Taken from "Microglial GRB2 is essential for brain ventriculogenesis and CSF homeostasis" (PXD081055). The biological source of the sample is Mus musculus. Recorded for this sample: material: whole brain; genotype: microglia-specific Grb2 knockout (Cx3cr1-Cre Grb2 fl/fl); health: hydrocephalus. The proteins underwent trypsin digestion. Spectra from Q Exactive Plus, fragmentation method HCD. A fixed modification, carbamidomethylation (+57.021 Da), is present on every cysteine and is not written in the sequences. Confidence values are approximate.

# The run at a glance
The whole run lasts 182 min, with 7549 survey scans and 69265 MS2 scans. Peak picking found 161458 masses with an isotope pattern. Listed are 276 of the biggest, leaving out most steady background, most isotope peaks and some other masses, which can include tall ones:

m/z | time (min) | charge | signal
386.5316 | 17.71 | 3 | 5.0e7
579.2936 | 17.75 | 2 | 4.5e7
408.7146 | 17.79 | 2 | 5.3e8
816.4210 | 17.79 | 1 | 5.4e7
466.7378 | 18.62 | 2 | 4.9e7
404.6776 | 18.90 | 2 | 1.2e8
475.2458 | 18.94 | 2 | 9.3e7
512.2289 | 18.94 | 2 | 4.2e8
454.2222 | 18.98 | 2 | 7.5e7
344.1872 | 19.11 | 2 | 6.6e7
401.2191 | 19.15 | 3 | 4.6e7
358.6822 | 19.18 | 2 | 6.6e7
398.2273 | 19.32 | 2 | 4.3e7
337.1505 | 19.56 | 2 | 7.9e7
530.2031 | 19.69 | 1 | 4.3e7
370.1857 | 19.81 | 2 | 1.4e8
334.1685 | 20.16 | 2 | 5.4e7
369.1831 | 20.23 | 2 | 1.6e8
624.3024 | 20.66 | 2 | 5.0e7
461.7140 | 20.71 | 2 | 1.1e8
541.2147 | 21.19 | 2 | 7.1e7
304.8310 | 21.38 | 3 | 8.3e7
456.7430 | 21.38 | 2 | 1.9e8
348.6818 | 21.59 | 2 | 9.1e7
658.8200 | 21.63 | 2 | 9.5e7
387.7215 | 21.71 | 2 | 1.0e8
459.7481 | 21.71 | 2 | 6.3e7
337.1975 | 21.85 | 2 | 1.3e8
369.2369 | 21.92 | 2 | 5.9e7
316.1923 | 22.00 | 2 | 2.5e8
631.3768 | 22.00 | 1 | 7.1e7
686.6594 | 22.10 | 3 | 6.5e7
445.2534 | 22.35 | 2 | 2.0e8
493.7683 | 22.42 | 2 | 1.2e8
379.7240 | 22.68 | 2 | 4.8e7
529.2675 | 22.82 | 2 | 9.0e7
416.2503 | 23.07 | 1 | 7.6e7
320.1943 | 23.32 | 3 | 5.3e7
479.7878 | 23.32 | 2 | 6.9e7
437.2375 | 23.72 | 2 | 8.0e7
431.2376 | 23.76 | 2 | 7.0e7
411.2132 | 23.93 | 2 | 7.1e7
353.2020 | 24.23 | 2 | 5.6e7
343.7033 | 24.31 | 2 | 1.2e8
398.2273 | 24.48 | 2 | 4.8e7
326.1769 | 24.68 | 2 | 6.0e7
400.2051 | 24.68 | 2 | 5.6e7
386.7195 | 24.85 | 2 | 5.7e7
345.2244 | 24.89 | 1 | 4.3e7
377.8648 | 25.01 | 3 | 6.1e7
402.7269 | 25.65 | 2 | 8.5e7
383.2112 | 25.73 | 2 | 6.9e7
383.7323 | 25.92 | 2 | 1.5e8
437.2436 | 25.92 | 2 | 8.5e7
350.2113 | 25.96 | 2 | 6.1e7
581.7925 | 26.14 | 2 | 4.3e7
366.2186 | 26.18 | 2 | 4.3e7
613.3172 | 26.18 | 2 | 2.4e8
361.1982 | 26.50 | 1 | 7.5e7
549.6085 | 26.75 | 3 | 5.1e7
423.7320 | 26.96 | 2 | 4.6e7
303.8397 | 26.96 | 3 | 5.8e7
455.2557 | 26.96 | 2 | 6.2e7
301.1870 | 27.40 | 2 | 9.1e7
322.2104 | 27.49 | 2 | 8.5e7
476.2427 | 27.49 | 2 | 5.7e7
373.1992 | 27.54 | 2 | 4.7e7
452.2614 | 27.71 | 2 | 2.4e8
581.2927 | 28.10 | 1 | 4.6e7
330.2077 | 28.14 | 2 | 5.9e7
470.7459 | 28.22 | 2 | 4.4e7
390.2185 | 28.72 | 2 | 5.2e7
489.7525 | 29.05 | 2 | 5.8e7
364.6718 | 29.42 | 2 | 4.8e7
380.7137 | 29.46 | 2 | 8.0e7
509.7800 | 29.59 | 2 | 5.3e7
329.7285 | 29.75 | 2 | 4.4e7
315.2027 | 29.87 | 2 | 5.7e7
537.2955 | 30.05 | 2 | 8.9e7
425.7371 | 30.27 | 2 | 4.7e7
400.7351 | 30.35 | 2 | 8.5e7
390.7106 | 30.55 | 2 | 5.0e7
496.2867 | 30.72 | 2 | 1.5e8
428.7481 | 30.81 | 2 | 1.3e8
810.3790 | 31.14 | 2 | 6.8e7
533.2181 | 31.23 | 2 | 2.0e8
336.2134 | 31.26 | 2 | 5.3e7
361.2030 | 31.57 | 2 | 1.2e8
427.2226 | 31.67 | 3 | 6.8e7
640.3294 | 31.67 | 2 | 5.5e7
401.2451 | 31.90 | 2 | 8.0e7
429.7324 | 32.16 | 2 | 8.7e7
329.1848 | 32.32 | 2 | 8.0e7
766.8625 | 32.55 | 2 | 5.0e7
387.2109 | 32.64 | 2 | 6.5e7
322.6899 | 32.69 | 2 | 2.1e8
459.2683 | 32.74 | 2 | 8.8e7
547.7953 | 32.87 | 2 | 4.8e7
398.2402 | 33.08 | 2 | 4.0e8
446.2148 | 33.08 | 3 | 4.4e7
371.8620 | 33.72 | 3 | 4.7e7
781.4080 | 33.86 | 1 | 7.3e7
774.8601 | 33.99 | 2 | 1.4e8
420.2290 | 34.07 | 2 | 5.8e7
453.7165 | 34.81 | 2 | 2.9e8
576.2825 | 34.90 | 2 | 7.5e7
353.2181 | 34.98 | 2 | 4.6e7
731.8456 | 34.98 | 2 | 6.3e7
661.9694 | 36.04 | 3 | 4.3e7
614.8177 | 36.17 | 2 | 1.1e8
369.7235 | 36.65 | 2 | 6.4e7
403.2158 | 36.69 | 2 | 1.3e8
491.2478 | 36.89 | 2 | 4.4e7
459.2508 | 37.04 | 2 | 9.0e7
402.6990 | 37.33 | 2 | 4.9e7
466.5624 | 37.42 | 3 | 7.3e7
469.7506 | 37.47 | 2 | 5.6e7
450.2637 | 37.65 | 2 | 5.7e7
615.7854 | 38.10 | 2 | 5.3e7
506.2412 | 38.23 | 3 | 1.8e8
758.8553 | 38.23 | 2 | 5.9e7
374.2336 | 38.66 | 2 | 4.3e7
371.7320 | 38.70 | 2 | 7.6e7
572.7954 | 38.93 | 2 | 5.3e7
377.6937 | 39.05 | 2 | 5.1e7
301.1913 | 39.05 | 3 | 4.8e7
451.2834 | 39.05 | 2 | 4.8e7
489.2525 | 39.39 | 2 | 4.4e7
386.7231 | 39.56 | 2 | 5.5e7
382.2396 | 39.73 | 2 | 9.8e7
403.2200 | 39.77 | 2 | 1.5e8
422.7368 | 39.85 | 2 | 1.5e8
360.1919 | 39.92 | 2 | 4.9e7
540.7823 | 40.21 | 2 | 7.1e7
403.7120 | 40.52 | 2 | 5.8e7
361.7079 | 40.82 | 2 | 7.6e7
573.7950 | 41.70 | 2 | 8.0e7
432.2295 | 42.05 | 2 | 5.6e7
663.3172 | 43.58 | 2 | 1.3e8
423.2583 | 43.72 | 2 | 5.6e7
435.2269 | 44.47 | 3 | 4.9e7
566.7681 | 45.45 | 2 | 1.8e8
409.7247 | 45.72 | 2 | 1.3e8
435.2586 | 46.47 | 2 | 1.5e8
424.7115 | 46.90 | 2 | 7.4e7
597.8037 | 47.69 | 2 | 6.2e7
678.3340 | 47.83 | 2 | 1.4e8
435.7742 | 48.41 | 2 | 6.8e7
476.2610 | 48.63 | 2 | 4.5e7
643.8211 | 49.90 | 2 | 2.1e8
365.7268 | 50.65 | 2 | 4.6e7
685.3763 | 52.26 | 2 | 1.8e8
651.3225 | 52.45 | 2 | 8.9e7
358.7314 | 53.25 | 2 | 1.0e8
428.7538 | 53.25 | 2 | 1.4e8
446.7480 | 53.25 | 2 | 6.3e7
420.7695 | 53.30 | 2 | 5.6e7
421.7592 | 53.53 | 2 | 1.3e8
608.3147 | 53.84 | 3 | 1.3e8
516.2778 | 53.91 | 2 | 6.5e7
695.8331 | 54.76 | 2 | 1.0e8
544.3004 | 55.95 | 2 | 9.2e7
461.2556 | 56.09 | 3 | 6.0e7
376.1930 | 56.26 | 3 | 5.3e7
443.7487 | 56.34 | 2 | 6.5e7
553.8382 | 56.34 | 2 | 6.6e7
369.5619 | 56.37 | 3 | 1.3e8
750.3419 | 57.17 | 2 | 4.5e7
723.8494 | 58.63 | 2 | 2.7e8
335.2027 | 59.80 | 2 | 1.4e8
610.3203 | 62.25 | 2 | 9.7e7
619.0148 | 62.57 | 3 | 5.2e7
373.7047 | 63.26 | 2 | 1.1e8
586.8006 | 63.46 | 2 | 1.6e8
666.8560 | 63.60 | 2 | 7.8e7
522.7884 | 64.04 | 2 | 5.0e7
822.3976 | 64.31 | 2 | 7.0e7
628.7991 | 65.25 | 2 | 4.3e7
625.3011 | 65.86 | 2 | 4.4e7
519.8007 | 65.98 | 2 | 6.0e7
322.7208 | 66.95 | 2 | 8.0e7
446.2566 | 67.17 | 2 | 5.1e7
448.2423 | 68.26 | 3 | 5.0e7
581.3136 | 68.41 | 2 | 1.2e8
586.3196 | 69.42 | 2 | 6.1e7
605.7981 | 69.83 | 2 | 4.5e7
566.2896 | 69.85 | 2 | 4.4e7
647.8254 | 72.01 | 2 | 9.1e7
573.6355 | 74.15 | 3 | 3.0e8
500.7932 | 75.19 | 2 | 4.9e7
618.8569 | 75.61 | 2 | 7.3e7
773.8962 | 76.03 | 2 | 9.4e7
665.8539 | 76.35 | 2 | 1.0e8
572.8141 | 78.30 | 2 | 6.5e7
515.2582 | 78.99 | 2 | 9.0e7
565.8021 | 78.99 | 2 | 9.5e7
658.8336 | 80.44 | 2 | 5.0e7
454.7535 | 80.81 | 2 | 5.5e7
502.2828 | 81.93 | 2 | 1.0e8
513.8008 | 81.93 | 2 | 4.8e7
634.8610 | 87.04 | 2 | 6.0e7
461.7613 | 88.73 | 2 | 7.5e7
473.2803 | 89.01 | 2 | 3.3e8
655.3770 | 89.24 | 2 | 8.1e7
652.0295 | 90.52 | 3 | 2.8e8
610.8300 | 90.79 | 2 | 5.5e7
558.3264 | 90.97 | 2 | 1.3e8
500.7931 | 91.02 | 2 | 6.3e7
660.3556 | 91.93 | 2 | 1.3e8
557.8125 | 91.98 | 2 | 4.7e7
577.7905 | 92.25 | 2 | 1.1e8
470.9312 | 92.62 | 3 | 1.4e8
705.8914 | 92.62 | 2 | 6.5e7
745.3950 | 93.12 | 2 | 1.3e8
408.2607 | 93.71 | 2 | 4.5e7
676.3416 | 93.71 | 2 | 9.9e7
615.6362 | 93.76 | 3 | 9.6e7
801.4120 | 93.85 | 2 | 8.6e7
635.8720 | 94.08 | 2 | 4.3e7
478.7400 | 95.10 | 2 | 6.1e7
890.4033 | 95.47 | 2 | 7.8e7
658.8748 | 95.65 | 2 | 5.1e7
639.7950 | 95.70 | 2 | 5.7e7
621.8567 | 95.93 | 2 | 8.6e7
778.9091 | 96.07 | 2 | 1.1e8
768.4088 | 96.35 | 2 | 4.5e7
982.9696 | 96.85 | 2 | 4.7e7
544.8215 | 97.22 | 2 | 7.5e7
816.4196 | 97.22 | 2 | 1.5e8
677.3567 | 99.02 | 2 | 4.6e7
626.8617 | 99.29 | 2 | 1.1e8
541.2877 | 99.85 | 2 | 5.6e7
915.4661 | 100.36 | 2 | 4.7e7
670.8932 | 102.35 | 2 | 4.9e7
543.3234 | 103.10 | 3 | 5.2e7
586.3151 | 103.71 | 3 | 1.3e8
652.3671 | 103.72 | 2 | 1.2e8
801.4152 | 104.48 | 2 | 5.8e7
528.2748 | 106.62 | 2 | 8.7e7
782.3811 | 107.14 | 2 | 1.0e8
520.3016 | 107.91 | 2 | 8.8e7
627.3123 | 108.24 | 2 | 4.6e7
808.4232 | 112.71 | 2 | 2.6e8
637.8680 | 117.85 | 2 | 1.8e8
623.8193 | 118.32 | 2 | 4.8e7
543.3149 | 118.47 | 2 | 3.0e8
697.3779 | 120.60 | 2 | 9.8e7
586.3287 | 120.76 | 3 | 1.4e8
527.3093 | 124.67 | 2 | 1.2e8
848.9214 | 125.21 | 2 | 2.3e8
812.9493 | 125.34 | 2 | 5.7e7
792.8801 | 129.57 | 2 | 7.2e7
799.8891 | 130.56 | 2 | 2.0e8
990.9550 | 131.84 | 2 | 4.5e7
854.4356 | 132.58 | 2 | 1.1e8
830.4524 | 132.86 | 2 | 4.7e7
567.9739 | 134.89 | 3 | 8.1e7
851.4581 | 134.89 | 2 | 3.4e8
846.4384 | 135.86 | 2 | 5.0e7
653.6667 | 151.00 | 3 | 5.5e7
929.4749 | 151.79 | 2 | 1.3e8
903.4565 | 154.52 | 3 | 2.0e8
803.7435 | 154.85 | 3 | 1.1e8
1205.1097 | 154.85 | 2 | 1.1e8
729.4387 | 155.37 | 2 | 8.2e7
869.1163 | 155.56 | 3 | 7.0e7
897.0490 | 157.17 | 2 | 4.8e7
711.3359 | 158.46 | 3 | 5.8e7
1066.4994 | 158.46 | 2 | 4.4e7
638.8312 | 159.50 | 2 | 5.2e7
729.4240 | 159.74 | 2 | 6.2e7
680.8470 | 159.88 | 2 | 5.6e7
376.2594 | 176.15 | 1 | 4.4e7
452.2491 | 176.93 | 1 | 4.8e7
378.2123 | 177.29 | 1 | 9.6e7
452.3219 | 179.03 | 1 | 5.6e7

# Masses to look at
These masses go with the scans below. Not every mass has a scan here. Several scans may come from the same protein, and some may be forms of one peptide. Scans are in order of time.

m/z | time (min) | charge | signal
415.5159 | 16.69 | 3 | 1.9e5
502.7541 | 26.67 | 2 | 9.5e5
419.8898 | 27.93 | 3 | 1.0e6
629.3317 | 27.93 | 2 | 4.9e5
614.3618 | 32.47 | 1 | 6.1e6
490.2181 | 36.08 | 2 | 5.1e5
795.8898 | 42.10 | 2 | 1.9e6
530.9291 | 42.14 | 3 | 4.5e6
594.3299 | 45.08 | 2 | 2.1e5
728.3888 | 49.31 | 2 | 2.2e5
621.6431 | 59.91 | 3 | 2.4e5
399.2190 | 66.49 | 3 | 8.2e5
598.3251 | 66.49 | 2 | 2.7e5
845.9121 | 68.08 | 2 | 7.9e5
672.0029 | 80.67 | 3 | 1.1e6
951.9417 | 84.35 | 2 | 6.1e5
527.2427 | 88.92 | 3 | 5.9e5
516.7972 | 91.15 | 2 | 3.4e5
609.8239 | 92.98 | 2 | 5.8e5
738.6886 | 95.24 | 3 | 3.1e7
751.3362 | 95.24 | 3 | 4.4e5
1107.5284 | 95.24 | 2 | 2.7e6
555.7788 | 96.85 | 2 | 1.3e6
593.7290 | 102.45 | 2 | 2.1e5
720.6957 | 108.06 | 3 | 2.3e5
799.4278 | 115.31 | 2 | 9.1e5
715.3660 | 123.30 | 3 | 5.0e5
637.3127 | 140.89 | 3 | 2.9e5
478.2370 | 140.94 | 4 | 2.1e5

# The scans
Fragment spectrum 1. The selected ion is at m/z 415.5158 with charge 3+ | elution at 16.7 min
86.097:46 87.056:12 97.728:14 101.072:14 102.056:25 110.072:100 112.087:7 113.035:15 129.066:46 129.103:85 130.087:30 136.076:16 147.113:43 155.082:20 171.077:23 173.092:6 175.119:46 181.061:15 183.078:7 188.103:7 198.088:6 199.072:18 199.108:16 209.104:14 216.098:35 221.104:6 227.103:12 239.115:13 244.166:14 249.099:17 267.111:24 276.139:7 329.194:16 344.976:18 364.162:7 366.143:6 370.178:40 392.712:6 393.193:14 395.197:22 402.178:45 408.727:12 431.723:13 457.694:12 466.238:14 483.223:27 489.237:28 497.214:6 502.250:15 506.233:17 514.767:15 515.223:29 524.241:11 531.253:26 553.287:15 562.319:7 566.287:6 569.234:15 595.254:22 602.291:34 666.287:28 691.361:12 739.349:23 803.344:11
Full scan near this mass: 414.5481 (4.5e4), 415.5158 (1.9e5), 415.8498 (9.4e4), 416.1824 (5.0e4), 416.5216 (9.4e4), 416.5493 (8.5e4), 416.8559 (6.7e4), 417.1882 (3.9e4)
Match: TNPEHASDAM(+15.99)R
Confidence: 99%
Source protein: RNA-binding protein 3 (Rbm3, O89086)
Ion assignments: imm(N) = 87.06 | imm(E) = 102.06 | imm(H) = 110.07 | imm(R-NH3) = 112.09 | y1 = 175.12 | a2 = 188.10 | b2-H2O = 198.09 | b2-NH3 = 199.07 | b2 = 216.10 | y3-CH4SO = 329.19 | PEH internal = 364.16 | y7-CH4SO²⁺ = 370.18 | y3 = 393.19 | y7²⁺ = 402.18 | y8-H2O²⁺ = 457.69 | y9-CH4SO²⁺ = 483.22 | y9²⁺ = 515.22 | y5-CH4SO = 531.25 | y5 = 595.25 | y6-CH4SO = 602.29 | y6 = 666.29 | y7-CH4SO = 739.35 | y7 = 803.34

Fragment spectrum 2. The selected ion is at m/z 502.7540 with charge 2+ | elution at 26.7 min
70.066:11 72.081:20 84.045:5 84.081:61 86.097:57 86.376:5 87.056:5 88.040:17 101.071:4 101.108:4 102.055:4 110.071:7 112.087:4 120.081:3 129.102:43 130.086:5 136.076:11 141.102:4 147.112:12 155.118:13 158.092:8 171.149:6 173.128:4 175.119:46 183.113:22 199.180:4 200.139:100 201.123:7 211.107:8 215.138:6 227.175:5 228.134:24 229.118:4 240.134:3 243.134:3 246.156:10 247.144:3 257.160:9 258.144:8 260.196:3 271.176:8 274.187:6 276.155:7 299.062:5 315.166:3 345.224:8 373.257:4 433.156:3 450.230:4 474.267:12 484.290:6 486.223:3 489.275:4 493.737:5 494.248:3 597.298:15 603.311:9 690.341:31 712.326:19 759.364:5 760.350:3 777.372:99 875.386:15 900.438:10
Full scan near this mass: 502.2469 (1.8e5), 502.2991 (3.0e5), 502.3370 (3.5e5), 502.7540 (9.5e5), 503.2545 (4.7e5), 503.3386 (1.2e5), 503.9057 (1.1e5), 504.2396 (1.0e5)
Match: NLSSEEVAR
Confidence: 99%
Source protein: SH3-containing GRB2-like protein 3-interacting protein 1 (Sgip1, Q8VD37)
Ion assignments: imm(V) = 72.08 | imm(E-H2O) = 84.05 | imm(L/I) = 86.10 | a1 = 87.06 | imm(E) = 102.06 | imm(R-NH3) = 112.09 | y1-NH3 = 158.09 | LS-CO internal = 173.13 | y1 = 175.12 | LS-H2O internal = 183.11 | a2 = 200.14 | LS internal = 201.12 | b2-NH3 = 211.11 | b2 = 228.13 | EV internal = 229.12 | y2 = 246.16 | b3 = 315.17 | y3 = 345.22 | SSEE internal = 433.16 | y4 = 474.27 | y5 = 603.31 | y6 = 690.34 | y7-NH3 = 760.35 | y7 = 777.37

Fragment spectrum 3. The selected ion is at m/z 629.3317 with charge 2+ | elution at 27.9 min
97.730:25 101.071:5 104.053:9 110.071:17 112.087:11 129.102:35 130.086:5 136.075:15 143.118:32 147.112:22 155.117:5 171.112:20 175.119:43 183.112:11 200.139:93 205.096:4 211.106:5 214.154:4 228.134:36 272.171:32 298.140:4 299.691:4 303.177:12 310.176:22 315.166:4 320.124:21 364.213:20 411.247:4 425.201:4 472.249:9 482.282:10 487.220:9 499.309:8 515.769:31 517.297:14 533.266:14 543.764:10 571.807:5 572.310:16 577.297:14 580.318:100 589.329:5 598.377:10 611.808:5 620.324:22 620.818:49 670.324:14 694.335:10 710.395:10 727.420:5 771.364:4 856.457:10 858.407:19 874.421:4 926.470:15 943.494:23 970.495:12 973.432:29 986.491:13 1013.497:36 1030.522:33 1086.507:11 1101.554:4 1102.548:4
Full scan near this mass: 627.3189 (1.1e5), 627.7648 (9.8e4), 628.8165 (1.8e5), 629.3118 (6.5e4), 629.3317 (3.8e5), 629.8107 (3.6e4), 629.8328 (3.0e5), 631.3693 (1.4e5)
Compared with scan 2, this peptide measures about 253.16 Da heavier. Recurring here: that scan's b2, b3 and y1. Shifted by that mass: scan 2's y2 to 499.31 (y4 here), y3 to 598.38 (y5 here), y4 to 727.42 (y6 here), y5 to 856.46 (y7 here), y6 to 943.49 (y8 here).
Match: NLSSEEVARPR
Confidence: 99%
Source protein: SH3-containing GRB2-like protein 3-interacting protein 1 (Sgip1, Q8VD37)
Ion assignments: imm(R-NH3) = 112.09 | VA-CO internal = 143.12 | VA internal = 171.11 | y1 = 175.12 | a2 = 200.14 | b2-NH3 = 211.11 | b2 = 228.13 | y2 = 272.17 | b3-NH3 = 298.14 | y5²⁺ = 299.69 | b3 = 315.17 | y6²⁺ = 364.21 | y3-NH3 = 411.25 | y8²⁺ = 472.25 | y4-NH3 = 482.28 | y4 = 499.31 | y9²⁺ = 515.77 | b10-H2O²⁺ = 533.27 | y10²⁺ = 572.31 | y5 = 598.38 | p-H2O²⁺ = 620.32 | p-NH3²⁺ = 620.82 | y6-NH3 = 710.40 | y6 = 727.42 | y7 = 856.46 | y8-NH3 = 926.47 | y8 = 943.49 | b9 = 986.49 | y9-NH3 = 1013.50 | y9 = 1030.52

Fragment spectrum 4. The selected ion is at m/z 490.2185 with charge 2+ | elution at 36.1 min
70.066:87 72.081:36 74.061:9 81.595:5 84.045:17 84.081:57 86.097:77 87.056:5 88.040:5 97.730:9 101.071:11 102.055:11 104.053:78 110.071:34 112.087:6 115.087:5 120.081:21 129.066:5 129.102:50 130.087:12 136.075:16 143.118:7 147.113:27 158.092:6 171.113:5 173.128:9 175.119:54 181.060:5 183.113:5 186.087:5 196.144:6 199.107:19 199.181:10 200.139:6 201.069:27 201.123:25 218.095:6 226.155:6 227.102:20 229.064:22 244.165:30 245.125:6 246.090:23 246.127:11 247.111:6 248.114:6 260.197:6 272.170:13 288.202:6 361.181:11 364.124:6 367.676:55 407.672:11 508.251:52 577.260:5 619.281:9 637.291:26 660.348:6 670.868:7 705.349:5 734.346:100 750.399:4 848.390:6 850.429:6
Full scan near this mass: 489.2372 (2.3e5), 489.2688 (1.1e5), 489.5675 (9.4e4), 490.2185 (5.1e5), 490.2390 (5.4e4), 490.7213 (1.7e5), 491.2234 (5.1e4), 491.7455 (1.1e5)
Match: MNPEFADR
Confidence: 99%
Source protein: ERC protein 2 (Erc2, Q6PH08)
Ion assignments: imm(P) = 70.07 | imm(E-H2O) = 84.05 | imm(N) = 87.06 | imm(D) = 88.04 | imm(E) = 102.06 | imm(M) = 104.05 | imm(R-NH3) = 112.09 | imm(F) = 120.08 | y1-NH3 = 158.09 | y1 = 175.12 | PE-CO internal = 199.11 | a2 = 218.10 | PE internal = 227.10 | b2-NH3 = 229.06 | b2 = 246.09 | y3 = 361.18 | y6²⁺ = 367.68 | y4 = 508.25 | y5-H2O = 619.28 | y5 = 637.29 | y6 = 734.35 | y7 = 848.39

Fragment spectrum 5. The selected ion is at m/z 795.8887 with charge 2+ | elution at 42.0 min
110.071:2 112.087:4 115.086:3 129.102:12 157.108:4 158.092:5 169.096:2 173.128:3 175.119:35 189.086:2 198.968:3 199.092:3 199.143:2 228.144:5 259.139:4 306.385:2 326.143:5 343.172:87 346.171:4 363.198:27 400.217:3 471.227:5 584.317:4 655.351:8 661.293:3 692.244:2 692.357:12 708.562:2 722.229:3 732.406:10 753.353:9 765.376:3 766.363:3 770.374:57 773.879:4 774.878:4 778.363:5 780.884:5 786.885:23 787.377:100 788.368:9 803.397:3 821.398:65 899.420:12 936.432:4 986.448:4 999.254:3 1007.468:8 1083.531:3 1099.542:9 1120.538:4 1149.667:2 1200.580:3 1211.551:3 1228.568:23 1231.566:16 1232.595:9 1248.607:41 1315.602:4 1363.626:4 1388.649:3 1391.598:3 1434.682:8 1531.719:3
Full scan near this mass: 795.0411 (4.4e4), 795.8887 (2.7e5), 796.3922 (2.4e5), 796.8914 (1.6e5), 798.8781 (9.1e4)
Match: RADQLADESLESTR
Confidence: 99%
Source protein: Synaptosomal-associated protein 25 (Snap25, P60879)
Ion assignments: imm(R-NH3) = 112.09 | y1-H2O = 157.11 | y1-NH3 = 158.09 | y1 = 175.12 | ST internal = 189.09 | b2 = 228.14 | y2-NH3 = 259.14 | b3-NH3 = 326.14 | b3 = 343.17 | y3-NH3 = 346.17 | y3 = 363.20 | b4 = 471.23 | b5 = 584.32 | b6 = 655.35 | y6 = 692.36 | b7-NH3 = 753.35 | b7 = 770.37 | p-H2O²⁺ = 786.89 | p-NH3²⁺ = 787.38 | y7-H2O = 803.40 | y7 = 821.40 | b8 = 899.42 | y8 = 936.43 | b9 = 986.45 | y9 = 1007.47 | b10 = 1099.54 | y10 = 1120.54 | a11 = 1200.58 | b11-NH3 = 1211.55 | b11 = 1228.57 | y11-NH3 = 1231.57 | y11 = 1248.61 | b12 = 1315.60 | y12 = 1363.63 | y13 = 1434.68

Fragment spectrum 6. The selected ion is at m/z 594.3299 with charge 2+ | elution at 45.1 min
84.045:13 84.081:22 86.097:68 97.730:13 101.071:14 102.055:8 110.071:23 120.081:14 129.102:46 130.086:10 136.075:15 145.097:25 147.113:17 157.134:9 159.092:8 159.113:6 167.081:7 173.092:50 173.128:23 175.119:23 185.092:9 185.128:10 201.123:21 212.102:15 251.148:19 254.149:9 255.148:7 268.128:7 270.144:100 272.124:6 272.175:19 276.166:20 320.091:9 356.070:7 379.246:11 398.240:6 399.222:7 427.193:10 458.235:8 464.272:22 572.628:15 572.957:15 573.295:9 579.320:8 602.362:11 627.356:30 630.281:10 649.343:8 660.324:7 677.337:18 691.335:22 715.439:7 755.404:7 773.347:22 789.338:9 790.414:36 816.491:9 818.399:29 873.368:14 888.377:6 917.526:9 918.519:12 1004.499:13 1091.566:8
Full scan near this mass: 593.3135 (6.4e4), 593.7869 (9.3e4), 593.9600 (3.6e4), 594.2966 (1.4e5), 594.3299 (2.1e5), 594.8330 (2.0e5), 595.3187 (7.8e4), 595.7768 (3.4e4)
Match: PNSGAIHLKPPG
Confidence: 99%
Source protein: PHD finger protein 24 (Phf24, Q80TL4)
Ion assignments: imm(K-NH3) = 84.08 | imm(L/I) = 86.10 | imm(H) = 110.07 | y2 = 173.09 | b2 = 212.10 | y3 = 270.14 | HLK internal = 379.25 | y4 = 398.24 | b5 = 427.19 | a7 = 649.34 | b7 = 677.34 | b8 = 790.41 | b9 = 918.52

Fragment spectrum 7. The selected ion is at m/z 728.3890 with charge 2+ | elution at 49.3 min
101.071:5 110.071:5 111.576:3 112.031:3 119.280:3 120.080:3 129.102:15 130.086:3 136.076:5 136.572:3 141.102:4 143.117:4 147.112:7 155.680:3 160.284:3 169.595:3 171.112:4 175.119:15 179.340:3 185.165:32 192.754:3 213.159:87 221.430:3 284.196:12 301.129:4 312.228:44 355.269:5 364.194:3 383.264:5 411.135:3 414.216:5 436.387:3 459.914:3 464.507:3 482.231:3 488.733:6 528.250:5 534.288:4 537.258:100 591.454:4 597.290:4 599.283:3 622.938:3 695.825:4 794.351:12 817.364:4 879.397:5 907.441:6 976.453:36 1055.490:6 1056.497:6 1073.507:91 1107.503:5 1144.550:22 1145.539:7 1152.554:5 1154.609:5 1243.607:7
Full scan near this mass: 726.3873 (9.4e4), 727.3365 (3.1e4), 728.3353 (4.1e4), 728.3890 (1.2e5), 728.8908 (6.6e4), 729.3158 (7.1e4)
Match: VLVAPPSEEANTTK
Confidence: 99%
Source protein: Excitatory amino acid transporter 2 (Slc1a2, P43006)
Ion assignments: y1-H2O = 129.10 | y1-NH3 = 130.09 | VA-CO internal = 143.12 | y1 = 147.11 | VA internal = 171.11 | a2 = 185.17 | b2 = 213.16 | LVA internal = 284.20 | b3 = 312.23 | a4 = 355.27 | b4 = 383.26 | y9²⁺ = 488.73 | y10-H2O²⁺ = 528.25 | y5 = 534.29 | y10²⁺ = 537.26 | y8 = 879.40 | y9 = 976.45 | y10-H2O = 1055.49 | y10-H2O 13C = 1056.50 | y10 = 1073.51 | y11 = 1144.55 | y12 = 1243.61

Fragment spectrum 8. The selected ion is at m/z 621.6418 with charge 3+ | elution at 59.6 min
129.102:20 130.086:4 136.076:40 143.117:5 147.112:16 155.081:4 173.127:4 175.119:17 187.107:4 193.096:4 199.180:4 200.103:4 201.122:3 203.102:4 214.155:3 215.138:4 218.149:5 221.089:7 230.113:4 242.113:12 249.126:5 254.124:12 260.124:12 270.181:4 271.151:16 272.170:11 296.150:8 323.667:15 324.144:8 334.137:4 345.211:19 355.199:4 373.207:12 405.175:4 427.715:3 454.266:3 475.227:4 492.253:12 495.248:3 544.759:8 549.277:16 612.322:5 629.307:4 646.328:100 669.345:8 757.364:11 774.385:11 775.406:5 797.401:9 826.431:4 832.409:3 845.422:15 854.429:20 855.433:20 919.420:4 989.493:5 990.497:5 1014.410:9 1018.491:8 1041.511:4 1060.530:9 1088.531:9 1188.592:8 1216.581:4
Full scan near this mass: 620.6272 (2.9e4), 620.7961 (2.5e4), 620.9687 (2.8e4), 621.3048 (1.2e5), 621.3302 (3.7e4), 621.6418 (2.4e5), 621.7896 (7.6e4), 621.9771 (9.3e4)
Match: unknown

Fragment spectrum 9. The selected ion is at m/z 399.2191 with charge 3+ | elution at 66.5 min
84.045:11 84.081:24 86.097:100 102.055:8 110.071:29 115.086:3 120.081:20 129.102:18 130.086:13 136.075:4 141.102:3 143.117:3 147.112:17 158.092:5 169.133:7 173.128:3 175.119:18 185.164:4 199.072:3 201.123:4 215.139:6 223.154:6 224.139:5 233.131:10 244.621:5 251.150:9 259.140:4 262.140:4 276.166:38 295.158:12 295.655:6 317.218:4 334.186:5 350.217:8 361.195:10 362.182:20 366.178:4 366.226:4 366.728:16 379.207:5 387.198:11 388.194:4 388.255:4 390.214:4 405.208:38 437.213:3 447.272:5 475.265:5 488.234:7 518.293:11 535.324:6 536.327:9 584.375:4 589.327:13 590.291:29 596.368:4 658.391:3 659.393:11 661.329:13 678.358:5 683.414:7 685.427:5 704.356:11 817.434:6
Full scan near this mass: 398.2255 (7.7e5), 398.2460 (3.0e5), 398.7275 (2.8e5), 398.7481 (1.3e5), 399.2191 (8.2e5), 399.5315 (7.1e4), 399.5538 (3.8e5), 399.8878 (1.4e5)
Match: QLHIDALETR
Confidence: 99%
Source protein: Sorting nexin-16 (Snx16, Q8C080)
Ion assignments: imm(E-H2O) = 84.05 | imm(L/I) = 86.10 | imm(E) = 102.06 | imm(H) = 110.07 | y1-NH3 = 158.09 | y1 = 175.12 | LH-CO internal = 223.15 | b2-H2O = 224.14 | LH internal = 251.15 | y2-NH3 = 259.14 | y2 = 276.17 | b5-H2O²⁺ = 295.16 | b5-NH3²⁺ = 295.66 | b3-H2O = 361.20 | b3-NH3 = 362.18 | HID internal = 366.18 | b3 = 379.21 | y3-H2O = 387.20 | y3 = 405.21 | HIDA internal = 437.21 | b4-NH3 = 475.27 | y4 = 518.29 | y5 = 589.33 | b5-NH3 = 590.29 | b6-NH3 = 661.33 | b6 = 678.36 | y6 = 704.36 | y7 = 817.43

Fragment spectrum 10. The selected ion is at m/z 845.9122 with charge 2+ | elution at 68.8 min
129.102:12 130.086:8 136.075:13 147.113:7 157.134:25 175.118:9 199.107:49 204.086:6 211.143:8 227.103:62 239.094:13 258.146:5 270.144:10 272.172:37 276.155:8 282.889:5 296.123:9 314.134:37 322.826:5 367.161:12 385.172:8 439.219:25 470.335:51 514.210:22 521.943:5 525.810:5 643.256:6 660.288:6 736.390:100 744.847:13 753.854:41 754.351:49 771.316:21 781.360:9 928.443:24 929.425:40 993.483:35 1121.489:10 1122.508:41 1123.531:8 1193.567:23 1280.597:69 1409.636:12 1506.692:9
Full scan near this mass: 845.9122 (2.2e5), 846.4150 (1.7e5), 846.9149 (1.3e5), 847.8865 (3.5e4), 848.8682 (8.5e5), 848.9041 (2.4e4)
Match: ALPESAEEQPSLYEK
Confidence: 99%
Source protein: Novel acetylcholine receptor chaperone (Tmem35a, Q9D328)
Ion assignments: y1-H2O = 129.10 | y1-NH3 = 130.09 | imm(Y) = 136.08 | y1 = 147.11 | a2 = 157.13 | PE-CO internal = 199.11 | LP internal = 211.14 | PE internal = 227.10 | y2-H2O = 258.15 | y2 = 276.16 | PES-H2O internal = 296.12 | PES internal = 314.13 | PESA internal = 385.17 | y3 = 439.22 | PESAE internal = 514.21 | PESAEE internal = 643.26 | y6 = 736.39 | y13-H2O²⁺ = 744.85 | y13²⁺ = 753.85 | y13²⁺ 13C = 754.35 | y8 = 993.48 | y10 = 1193.57 | y11 = 1280.60 | y12 = 1409.64 | y13 = 1506.69

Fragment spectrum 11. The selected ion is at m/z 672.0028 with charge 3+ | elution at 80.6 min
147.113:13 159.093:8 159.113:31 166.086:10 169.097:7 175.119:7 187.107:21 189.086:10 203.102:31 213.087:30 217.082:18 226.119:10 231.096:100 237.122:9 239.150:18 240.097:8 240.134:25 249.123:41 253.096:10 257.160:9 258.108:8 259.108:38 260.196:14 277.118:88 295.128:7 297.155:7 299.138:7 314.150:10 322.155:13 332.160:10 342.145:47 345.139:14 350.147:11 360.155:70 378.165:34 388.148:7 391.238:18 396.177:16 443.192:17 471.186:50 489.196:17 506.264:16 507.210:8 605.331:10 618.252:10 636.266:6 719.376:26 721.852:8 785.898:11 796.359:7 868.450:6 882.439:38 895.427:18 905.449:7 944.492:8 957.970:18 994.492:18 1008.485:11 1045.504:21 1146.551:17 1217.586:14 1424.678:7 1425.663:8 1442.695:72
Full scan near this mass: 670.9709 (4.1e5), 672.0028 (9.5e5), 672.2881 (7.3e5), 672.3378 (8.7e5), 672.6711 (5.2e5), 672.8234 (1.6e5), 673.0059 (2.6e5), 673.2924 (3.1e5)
Match: VSEQKPQATYYNVDMLK
Confidence: 99%
Source protein: SH3-containing GRB2-like protein 3-interacting protein 1 (Sgip1, Q8VD37)
Ion assignments: y1 = 147.11 | a2 = 159.11 | b2-H2O = 169.10 | b2 = 187.11 | y2 = 260.20 | PQA internal = 297.16 | SEQ internal = 345.14 | y3 = 391.24 | y4 = 506.26 | y5 = 605.33 | y6 = 719.38 | y12²⁺ = 721.85 | y13²⁺ = 785.90 | b8 = 868.45 | y7 = 882.44 | y15-H2O²⁺ = 905.45 | y16²⁺ = 957.97 | y8 = 1045.50 | y9 = 1146.55 | y10 = 1217.59 | y12-H2O = 1424.68 | y12-NH3 = 1425.66 | y12 = 1442.70

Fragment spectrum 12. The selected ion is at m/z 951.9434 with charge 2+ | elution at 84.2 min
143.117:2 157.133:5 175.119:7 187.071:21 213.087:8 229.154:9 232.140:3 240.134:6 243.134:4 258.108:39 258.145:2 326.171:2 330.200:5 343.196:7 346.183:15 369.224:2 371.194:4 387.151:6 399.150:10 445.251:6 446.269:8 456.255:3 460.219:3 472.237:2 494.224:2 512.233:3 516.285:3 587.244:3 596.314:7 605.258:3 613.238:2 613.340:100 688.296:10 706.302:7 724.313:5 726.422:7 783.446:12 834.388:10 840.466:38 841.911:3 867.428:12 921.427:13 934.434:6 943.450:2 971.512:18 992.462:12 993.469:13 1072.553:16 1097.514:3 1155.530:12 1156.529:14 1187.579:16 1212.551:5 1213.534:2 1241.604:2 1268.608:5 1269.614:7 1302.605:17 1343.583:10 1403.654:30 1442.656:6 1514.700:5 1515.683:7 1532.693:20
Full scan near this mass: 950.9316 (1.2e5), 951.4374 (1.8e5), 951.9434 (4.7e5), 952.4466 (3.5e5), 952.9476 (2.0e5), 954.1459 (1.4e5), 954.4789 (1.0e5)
Match: GEAIETDDTMGGIPAVNGR
Confidence: 99%
Source protein: Phosphatidylinositol 4-phosphate 5-kinase type-1 gamma (Pip5k1c, O70161)
Ion assignments: y1 = 175.12 | b2 = 187.07 | y2 = 232.14 | IE internal = 243.13 | b3 = 258.11 | a4 = 343.20 | y3 = 346.18 | b4 = 371.19 | y4 = 445.25 | y5 = 516.29 | y6-NH3 = 596.31 | y6 = 613.34 | y7 = 726.42 | y8 = 783.45 | y9 = 840.47 | y10 = 971.51 | y11 = 1072.55 | y12 = 1187.58 | y13 = 1302.61 | y14 = 1403.65 | y15-H2O = 1514.70 | y15-NH3 = 1515.68 | y15 = 1532.69
Looks chimeric with: FSPDGELYASGSEDGTLR (2+), giving y4 = 446.27 | y8 = 834.39 | y9 = 921.43 | y10 = 992.46 | y11 = 1155.53 | y12 = 1268.61

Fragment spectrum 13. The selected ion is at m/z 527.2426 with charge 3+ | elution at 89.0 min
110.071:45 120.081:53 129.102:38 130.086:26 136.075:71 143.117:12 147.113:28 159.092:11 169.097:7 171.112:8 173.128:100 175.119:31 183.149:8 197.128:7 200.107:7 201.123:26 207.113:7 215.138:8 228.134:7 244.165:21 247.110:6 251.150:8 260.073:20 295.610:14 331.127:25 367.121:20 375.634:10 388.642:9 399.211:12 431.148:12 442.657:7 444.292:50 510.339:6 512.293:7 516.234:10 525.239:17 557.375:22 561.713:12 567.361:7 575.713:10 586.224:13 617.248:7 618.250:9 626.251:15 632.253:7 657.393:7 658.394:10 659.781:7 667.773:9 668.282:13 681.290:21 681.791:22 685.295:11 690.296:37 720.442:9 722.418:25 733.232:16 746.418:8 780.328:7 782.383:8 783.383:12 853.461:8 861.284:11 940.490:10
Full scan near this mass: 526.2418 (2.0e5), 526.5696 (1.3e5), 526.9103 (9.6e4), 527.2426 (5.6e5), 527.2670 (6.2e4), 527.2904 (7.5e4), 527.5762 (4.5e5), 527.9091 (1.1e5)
Match: SLTNDWEEHLAVK with a potassium ion in place of a proton (+37.956 Da) (unlocalised)
Confidence: 90%
Source protein: Heat shock protein HSP 90-alpha (Hsp90aa1, P07901)
Ion assignments: imm(H) = 110.07 | y1-H2O = 129.10 | y1-NH3 = 130.09 | y1 = 147.11 | imm(W) = 159.09 | a2 = 173.13 | b2 = 201.12 | y8-H2O²⁺ = 516.23 | y8²⁺ = 525.24 | y5 = 567.36 | b9²⁺ = 575.71 | b10²⁺ = 632.25 | b11²⁺ = 667.77 | y11-H2O²⁺ = 681.29 | y11-NH3²⁺ = 681.79 | y11²⁺ = 690.30

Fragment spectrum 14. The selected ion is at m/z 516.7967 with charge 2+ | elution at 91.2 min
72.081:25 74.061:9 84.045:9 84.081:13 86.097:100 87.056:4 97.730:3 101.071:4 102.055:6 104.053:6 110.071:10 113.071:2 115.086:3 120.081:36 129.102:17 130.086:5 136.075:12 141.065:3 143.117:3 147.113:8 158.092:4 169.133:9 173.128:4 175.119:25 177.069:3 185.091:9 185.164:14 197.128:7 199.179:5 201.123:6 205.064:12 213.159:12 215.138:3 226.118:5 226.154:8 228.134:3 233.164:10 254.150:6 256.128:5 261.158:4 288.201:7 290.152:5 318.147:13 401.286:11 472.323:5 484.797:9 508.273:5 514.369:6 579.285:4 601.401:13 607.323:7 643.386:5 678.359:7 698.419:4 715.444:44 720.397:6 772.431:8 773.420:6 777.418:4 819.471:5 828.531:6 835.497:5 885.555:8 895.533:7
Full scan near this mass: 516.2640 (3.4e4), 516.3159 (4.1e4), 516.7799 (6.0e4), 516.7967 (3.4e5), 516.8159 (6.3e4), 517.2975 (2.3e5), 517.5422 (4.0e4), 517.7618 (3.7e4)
Match: M(+15.99)GINSILLR
Confidence: 99%
Source protein: Novel acetylcholine receptor chaperone (Tmem35a, Q9D328)
Ion assignments: imm(L/I) = 86.10 | imm(N) = 87.06 | imm(M) = 104.05 | b2-CH4SO = 141.07 | y1-NH3 = 158.09 | SI-CO internal = 173.13 | y1 = 175.12 | a2 = 177.07 | SI internal = 201.12 | b2 = 205.06 | IN internal = 228.13 | b3-CH4SO = 254.15 | y2 = 288.20 | a3 = 290.15 | b3 = 318.15 | y3 = 401.29 | p-CH4SO²⁺ = 484.80 | y4 = 514.37 | y5 = 601.40 | y6-NH3 = 698.42 | y6 = 715.44 | y7 = 828.53 | y8 = 885.56

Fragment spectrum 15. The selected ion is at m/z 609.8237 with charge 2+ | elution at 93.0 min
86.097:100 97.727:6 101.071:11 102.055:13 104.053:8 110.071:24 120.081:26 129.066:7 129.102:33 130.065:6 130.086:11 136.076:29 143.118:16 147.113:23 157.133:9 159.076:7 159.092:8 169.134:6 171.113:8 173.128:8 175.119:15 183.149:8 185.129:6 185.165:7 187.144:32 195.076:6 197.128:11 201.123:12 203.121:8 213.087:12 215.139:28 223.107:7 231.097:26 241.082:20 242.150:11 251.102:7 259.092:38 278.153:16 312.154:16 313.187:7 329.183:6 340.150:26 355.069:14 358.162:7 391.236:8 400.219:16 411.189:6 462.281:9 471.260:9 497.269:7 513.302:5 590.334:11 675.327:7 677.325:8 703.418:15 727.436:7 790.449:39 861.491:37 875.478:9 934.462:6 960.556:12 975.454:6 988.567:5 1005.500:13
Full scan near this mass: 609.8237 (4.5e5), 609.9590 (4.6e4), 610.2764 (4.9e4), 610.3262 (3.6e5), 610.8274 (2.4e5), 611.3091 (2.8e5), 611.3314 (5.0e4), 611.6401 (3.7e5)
Match: EEVASLQAIMK
Confidence: 99%
Source protein: Rab GTPase-binding effector protein 1 (Rabep1, O35551)
Ion assignments: imm(L/I) = 86.10 | imm(Q) = 101.07 | a1 = 102.06 | imm(M) = 104.05 | y1-H2O = 129.10 | y1-NH3 = 130.09 | VA-CO internal = 143.12 | y1 = 147.11 | AI-CO internal = 157.13 | AS internal = 159.08 | VA internal = 171.11 | SL-CO internal = 173.13 | AI internal = 185.13 | SL internal = 201.12 | a2 = 231.10 | b2-H2O = 241.08 | LQ internal = 242.15 | b2 = 259.09 | y2 = 278.15 | LQA internal = 313.19 | SLQ internal = 329.18 | b3-H2O = 340.15 | b3 = 358.16 | y3 = 391.24 | ASLQ internal = 400.22 | b4-H2O = 411.19 | y4 = 462.28 | y5 = 590.33 | y6 = 703.42 | y7 = 790.45 | y8 = 861.49 | y9 = 960.56

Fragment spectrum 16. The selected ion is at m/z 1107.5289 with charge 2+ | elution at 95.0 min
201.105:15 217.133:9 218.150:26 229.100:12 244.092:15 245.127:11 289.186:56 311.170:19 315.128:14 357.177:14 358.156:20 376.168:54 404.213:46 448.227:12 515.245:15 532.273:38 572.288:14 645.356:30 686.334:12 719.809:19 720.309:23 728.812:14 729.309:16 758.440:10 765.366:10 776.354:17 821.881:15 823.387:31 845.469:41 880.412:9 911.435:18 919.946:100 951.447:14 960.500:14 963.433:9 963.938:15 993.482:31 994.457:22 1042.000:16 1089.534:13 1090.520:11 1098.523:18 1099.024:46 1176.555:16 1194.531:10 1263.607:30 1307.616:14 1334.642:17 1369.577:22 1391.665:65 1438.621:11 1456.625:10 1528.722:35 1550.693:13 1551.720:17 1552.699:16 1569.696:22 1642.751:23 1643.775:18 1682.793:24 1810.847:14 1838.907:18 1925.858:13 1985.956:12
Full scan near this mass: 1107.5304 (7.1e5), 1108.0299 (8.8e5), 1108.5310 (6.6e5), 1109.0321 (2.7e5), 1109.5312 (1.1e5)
Match: MPFPVNHGASSEDSLLQDAAK
Confidence: 99%
Source protein: Ubiquitin carboxyl-terminal hydrolase isozyme L1 (Uchl1, Q9R0P9)
Ion assignments: a2 = 201.11 | PF-CO internal = 217.13 | y2 = 218.15 | b2 = 229.10 | QD internal = 244.09 | PF internal = 245.13 | y3 = 289.19 | PVN internal = 311.17 | QDA internal = 315.13 | LQD internal = 357.18 | b3-H2O = 358.16 | b3 = 376.17 | y4 = 404.21 | PVNH internal = 448.23 | y5-NH3 = 515.25 | y5 = 532.27 | b5 = 572.29 | y6 = 645.36 | b6 = 686.33 | b14-H2O²⁺ = 719.81 | b14-H2O²⁺ 13C = 720.31 | b14²⁺ = 728.81 | b14²⁺ 13C = 729.31 | y7 = 758.44 | b15-H2O²⁺ = 776.35 | y16²⁺ = 821.88 | b7 = 823.39 | y8 = 845.47 | b8 = 880.41 | y18-NH3²⁺ = 911.44 | y18²⁺ = 919.95 | b9 = 951.45 | y9 = 960.50 | b18²⁺ = 963.43 | b18²⁺ 13C = 963.94 | y19²⁺ = 993.48 | y20²⁺ = 1042.00 | y10 = 1089.53 | p-H2O²⁺ = 1098.52 | p-NH3²⁺ = 1099.02 | y11 = 1176.56 | y12 = 1263.61 | y13 = 1334.64 | b13 = 1369.58 | y14 = 1391.67 | b14-H2O = 1438.62 | b14 = 1456.63 | y15 = 1528.72 | b15 = 1569.70 | y16 = 1642.75 | b16 = 1682.79 | b17 = 1810.85 | y18 = 1838.91 | b18 = 1925.86 | y19 = 1985.96

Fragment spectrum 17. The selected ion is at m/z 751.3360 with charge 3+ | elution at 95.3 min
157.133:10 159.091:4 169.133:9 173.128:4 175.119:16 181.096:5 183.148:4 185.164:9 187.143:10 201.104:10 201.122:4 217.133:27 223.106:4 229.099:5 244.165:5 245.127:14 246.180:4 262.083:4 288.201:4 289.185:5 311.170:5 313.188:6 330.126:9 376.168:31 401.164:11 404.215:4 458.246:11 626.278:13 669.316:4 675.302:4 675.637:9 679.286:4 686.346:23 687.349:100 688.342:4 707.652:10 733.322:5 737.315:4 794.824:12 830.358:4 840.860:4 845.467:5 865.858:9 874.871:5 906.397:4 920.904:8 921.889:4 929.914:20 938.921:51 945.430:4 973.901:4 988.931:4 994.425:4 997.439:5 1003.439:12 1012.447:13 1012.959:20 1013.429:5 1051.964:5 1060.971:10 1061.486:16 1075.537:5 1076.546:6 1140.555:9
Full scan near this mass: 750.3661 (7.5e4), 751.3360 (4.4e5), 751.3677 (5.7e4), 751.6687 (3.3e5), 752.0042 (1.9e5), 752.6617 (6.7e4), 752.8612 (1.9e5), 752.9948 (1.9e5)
Match: MPFPVNHGASSEDSLLQDAAK + a calcium ion in place of two protons (+37.947 Da) (site open)
Confidence: 40%
Could also be: other (prob. 60%)
Source protein: Ubiquitin carboxyl-terminal hydrolase isozyme L1 (Uchl1, Q9R0P9), if the peptide is right
Ion assignments: a2 = 201.10 | y2-NH3 = 201.12 | b2 = 229.10 | y3 = 289.19 | PVN internal = 311.17 | b3 = 376.17 | y4 = 404.22 | y18³⁺ = 626.28 | b6-NH3 = 669.32 | y19³⁺ = 675.30 | b6 = 686.35 | y20³⁺ = 707.65 | y16²⁺ = 840.86 | y8 = 845.47 | y18-H2O²⁺ = 929.91 | y18²⁺ = 938.92 | b18-NH3²⁺ = 973.90 | y19-H2O²⁺ = 1003.44 | y19²⁺ = 1012.45 | y20-H2O²⁺ = 1051.96 | y20²⁺ = 1060.97

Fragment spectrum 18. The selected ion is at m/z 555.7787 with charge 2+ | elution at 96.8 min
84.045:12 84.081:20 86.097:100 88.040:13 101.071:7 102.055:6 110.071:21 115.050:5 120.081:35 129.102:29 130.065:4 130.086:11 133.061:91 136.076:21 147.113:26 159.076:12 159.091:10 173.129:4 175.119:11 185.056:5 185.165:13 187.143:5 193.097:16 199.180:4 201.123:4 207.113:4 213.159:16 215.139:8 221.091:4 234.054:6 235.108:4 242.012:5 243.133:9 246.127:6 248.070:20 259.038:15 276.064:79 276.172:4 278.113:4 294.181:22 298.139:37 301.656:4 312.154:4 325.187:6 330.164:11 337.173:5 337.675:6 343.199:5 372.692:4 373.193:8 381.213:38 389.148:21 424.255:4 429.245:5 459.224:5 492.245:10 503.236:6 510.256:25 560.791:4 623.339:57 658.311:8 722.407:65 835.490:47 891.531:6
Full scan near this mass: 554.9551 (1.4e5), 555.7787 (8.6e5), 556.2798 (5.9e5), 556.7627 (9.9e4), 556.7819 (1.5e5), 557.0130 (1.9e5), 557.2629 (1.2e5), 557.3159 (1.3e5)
Match: DCLVLESFK
Confidence: 99%
Source protein: Phosphatidylinositol 4-phosphate 5-kinase type-1 gamma (Pip5k1c, O70161)
Ion assignments: imm(E-H2O) = 84.05 | imm(K-NH3) = 84.08 | imm(L/I) = 86.10 | a1 = 88.04 | imm(E) = 102.06 | imm(F) = 120.08 | y1-H2O = 129.10 | y1-NH3 = 130.09 | y1 = 147.11 | LV-CO internal = 185.17 | SF-CO internal = 207.11 | LV internal = 213.16 | LE-CO internal = 215.14 | SF internal = 235.11 | LE internal = 243.13 | a2 = 248.07 | b2 = 276.06 | y2-H2O = 276.17 | y2 = 294.18 | LES-H2O internal = 312.15 | LES internal = 330.16 | y3 = 381.21 | b3 = 389.15 | y4-H2O = 492.25 | y4 = 510.26 | y5 = 623.34 | y6 = 722.41 | y7 = 835.49

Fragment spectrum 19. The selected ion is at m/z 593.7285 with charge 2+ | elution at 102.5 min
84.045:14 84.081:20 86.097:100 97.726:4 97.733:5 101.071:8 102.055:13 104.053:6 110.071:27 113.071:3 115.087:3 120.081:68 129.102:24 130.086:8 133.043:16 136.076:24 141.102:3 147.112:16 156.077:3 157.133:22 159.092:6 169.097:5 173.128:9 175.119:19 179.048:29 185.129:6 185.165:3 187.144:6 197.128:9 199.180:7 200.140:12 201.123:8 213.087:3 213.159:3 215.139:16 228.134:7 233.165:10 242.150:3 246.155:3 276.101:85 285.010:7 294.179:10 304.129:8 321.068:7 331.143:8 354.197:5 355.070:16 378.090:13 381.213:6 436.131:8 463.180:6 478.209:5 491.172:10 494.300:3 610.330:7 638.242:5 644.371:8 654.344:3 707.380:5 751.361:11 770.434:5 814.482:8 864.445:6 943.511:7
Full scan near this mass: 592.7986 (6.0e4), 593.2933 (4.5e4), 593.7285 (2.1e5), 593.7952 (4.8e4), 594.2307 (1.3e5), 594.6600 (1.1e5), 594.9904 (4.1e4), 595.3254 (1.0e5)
Match: CCGLFICPC
Confidence: 99%
Source protein: a variant or close relative of Synaptosomal-associated protein 25 (Snap25, P60879)
Ion assignments: imm(L/I) = 86.10 | imm(F) = 120.08 | a1 = 133.04 | y1 = 179.05 | y2 = 276.10 | b2 = 321.07 | CGL internal = 331.14 | b3 = 378.09 | y3 = 436.13 | a4 = 463.18 | CGLF internal = 478.21 | b4 = 491.17 | b5 = 638.24

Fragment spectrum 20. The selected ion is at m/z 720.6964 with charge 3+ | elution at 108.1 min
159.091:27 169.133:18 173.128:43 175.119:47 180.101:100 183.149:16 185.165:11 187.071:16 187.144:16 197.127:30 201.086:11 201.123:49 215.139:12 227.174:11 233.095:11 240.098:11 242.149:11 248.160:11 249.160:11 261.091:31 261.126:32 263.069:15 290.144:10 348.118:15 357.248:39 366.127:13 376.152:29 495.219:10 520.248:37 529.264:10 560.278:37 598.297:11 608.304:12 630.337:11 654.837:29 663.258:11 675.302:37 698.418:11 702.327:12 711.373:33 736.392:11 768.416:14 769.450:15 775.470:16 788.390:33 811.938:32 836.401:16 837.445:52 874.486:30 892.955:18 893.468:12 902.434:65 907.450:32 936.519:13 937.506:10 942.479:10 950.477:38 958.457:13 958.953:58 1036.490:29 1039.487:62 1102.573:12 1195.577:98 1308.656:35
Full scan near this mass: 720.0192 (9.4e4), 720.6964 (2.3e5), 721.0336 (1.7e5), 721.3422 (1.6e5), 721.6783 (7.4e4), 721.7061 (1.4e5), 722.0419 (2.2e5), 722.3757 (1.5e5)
Match: IM(+15.99)DYSLLLGVHNIDQQER
Confidence: 99%
Source protein: Phosphatidylinositol 4-phosphate 5-kinase type-1 gamma (Pip5k1c, O70161)
Ion assignments: y1 = 175.12 | b2-CH4SO = 197.13 | b2 = 261.13 | DYS-H2O internal = 348.12 | DYS internal = 366.13 | b3 = 376.15 | y8²⁺ = 520.25 | y4 = 560.28 | y10²⁺ = 598.30 | y11²⁺ = 654.84 | y5 = 675.30 | y12²⁺ = 711.37 | y6 = 788.39 | y15²⁺ = 892.96 | y7 = 902.43 | y16²⁺ = 950.48 | y8 = 1039.49 | y10 = 1195.58 | y11 = 1308.66

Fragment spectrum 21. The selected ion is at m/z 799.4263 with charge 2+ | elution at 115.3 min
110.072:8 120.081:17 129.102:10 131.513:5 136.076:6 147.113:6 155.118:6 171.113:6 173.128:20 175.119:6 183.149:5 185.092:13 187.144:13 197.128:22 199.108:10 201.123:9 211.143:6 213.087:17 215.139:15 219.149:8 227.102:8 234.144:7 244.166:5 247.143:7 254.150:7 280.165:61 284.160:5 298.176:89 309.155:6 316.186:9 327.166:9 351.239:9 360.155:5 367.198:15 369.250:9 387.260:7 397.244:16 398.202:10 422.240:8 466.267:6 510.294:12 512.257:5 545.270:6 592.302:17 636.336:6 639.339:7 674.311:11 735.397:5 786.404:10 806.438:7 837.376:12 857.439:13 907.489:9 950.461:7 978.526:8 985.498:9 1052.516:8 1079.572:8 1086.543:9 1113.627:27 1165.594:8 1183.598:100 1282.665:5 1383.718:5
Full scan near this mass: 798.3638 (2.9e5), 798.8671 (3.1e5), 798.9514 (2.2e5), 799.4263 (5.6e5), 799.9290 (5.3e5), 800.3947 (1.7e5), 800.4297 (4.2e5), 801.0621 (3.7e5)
Match: LTTVPTQAFEYLSK
Confidence: 99%
Source protein: Leucine-rich repeat-containing protein 4B (Lrrc4b, P0C192)
Ion assignments: imm(F) = 120.08 | y1-H2O = 129.10 | imm(Y) = 136.08 | y1 = 147.11 | PT-CO internal = 171.11 | TV-CO internal = 173.13 | a2 = 187.14 | b2-H2O = 197.13 | PT internal = 199.11 | TV internal = 201.12 | b2 = 215.14 | y2 = 234.14 | b3-H2O = 298.18 | PTQ-H2O internal = 309.16 | b3 = 316.19 | PTQ internal = 327.17 | b4-H2O = 397.24 | PTQA internal = 398.20 | y4 = 510.29 | PTQAF internal = 545.27 | y10²⁺ = 592.30 | y5 = 639.34 | PTQAFE internal = 674.31 | y6 = 786.40 | y7 = 857.44 | y8 = 985.50 | y9 = 1086.54 | y10-H2O = 1165.59 | y10 = 1183.60 | y11 = 1282.67 | y12 = 1383.72

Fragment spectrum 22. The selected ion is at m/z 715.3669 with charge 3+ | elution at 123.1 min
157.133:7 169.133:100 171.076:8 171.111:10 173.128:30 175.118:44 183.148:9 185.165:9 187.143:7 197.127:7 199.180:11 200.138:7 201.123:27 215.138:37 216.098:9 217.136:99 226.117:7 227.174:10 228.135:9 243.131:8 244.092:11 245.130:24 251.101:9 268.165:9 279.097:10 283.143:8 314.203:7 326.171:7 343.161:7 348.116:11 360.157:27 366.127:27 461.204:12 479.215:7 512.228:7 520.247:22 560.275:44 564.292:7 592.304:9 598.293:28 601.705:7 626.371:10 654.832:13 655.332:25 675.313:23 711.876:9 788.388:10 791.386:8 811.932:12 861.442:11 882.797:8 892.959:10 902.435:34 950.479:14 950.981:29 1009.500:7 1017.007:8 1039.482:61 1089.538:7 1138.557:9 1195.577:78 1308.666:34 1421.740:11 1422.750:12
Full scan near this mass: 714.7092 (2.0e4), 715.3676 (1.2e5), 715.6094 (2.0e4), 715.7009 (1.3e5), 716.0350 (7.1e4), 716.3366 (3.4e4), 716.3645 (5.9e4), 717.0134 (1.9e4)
Compared with scan 20, this peptide measures about 15.99 Da lighter. Recurring here: scan 20's y8, y8²⁺, y10, y10²⁺, y11, y11²⁺, y15²⁺ and y16²⁺. Moved by the same mass: scan 20's b2 to 245.13, b3 to 360.16.
Match: IMDYSLLLGVHNIDQQER
Confidence: 99%
Source protein: Phosphatidylinositol 4-phosphate 5-kinase type-1 gamma (Pip5k1c, O70161)
Ion assignments: LG internal = 171.11 | SL-CO internal = 173.13 | y1 = 175.12 | LL-CO internal = 199.18 | NI-CO internal = 200.14 | SL internal = 201.12 | DQ-CO internal = 216.10 | a2 = 217.14 | LL internal = 227.17 | NI internal = 228.14 | DQ internal = 244.09 | b2 = 245.13 | YS internal = 251.10 | DY internal = 279.10 | NID internal = 343.16 | DYS-H2O internal = 348.12 | b3 = 360.16 | DYS internal = 366.13 | DYSL internal = 479.22 | y8²⁺ = 520.25 | y4 = 560.28 | y10²⁺ = 598.29 | y11²⁺ = 654.83 | y6 = 788.39 | y15²⁺ = 892.96 | y7 = 902.44 | y16²⁺ = 950.48 | y16²⁺ 13C = 950.98 | y8 = 1039.48 | y9 = 1138.56 | y10 = 1195.58 | y11 = 1308.67 | y12 = 1421.74 | y12 13C = 1422.75

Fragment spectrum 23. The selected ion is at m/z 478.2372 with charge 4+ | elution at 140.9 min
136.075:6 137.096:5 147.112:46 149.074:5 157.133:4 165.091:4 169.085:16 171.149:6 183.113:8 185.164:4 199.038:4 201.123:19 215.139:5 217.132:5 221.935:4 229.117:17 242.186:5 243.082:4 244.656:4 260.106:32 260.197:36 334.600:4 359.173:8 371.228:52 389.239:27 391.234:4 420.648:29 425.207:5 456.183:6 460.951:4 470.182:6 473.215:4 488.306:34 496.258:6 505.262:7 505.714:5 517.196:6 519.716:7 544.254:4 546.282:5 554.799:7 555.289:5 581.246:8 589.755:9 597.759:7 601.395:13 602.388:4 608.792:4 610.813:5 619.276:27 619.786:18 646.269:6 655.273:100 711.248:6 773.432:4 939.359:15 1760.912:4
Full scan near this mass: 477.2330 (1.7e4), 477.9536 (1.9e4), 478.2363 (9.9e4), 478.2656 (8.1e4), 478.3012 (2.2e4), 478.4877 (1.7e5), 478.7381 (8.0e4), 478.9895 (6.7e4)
Match: M(+15.99)QQQLDEYQELLDIK
Confidence: 90%
Source protein: Prelamin-A/C (Lmna, P48678)
Ion assignments: imm(Y) = 136.08 | y1 = 147.11 | y2-H2O = 242.19 | y4²⁺ = 244.66 | y2 = 260.20 | y4 = 488.31 | y5 = 601.40

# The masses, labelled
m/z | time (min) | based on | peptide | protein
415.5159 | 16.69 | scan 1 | TNPEHASDAM(+15.99)R | Rbm3
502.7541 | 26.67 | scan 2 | NLSSEEVAR | Sgip1
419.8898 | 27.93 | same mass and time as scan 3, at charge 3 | NLSSEEVARPR | Sgip1
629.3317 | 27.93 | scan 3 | NLSSEEVARPR | Sgip1
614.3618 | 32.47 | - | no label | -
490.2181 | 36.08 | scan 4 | MNPEFADR | Erc2
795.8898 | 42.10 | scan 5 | RADQLADESLESTR | Snap25
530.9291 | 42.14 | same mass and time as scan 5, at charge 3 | RADQLADESLESTR | Snap25
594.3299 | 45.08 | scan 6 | PNSGAIHLKPPG | Phf24
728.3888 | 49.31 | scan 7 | VLVAPPSEEANTTK | Slc1a2
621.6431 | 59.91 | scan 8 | no label | -
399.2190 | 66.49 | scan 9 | QLHIDALETR | Snx16
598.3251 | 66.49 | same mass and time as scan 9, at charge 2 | QLHIDALETR | Snx16
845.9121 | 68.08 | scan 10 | ALPESAEEQPSLYEK | Tmem35a
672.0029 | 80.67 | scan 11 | VSEQKPQATYYNVDMLK | Sgip1
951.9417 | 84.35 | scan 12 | GEAIETDDTMGGIPAVNGR | Pip5k1c
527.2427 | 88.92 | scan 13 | SLTNDWEEHLAVK plus a potassium ion in place of a proton (+37.956 Da), site not determined | Hsp90aa1
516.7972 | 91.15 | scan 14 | M(+15.99)GINSILLR | Tmem35a
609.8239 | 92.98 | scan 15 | EEVASLQAIMK | Rabep1
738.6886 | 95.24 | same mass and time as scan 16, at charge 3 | MPFPVNHGASSEDSLLQDAAK | Uchl1
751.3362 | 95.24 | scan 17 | MPFPVNHGASSEDSLLQDAAK + a calcium ion in place of two protons (+37.947 Da) (site open) (only a guess) | Uchl1, if the peptide is right
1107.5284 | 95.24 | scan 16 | MPFPVNHGASSEDSLLQDAAK | Uchl1
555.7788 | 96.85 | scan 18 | DCLVLESFK | Pip5k1c
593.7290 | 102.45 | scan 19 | CCGLFICPC | a variant or close relative of Snap25
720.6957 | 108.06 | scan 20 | IM(+15.99)DYSLLLGVHNIDQQER | Pip5k1c
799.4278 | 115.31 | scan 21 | LTTVPTQAFEYLSK | Lrrc4b
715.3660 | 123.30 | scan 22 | IMDYSLLLGVHNIDQQER | Pip5k1c
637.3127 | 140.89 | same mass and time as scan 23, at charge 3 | M(+15.99)QQQLDEYQELLDIK | Lmna
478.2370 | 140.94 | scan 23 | M(+15.99)QQQLDEYQELLDIK | Lmna

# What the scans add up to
- Scans 2, 3 and 11: 3 peptides of SH3-containing GRB2-like protein 3-interacting protein 1 (Sgip1, Q8VD37). These scans cover residues 167-177 and 637-653 of its 806 residues.
- Scans 5 and 19: 2 peptides of Synaptosomal-associated protein 25 (Snap25, P60879) or of its close relatives.
- Scans 10 and 14: 2 peptides of Novel acetylcholine receptor chaperone (Tmem35a, Q9D328). These scans cover residues 57-65 and 144-158 of its 167 residues.
- Scans 12, 18, 20 and 22: 3 peptides of Phosphatidylinositol 4-phosphate 5-kinase type-1 gamma (Pip5k1c, O70161). These scans cover residues 305-331 and 368-386 of its 661 residues.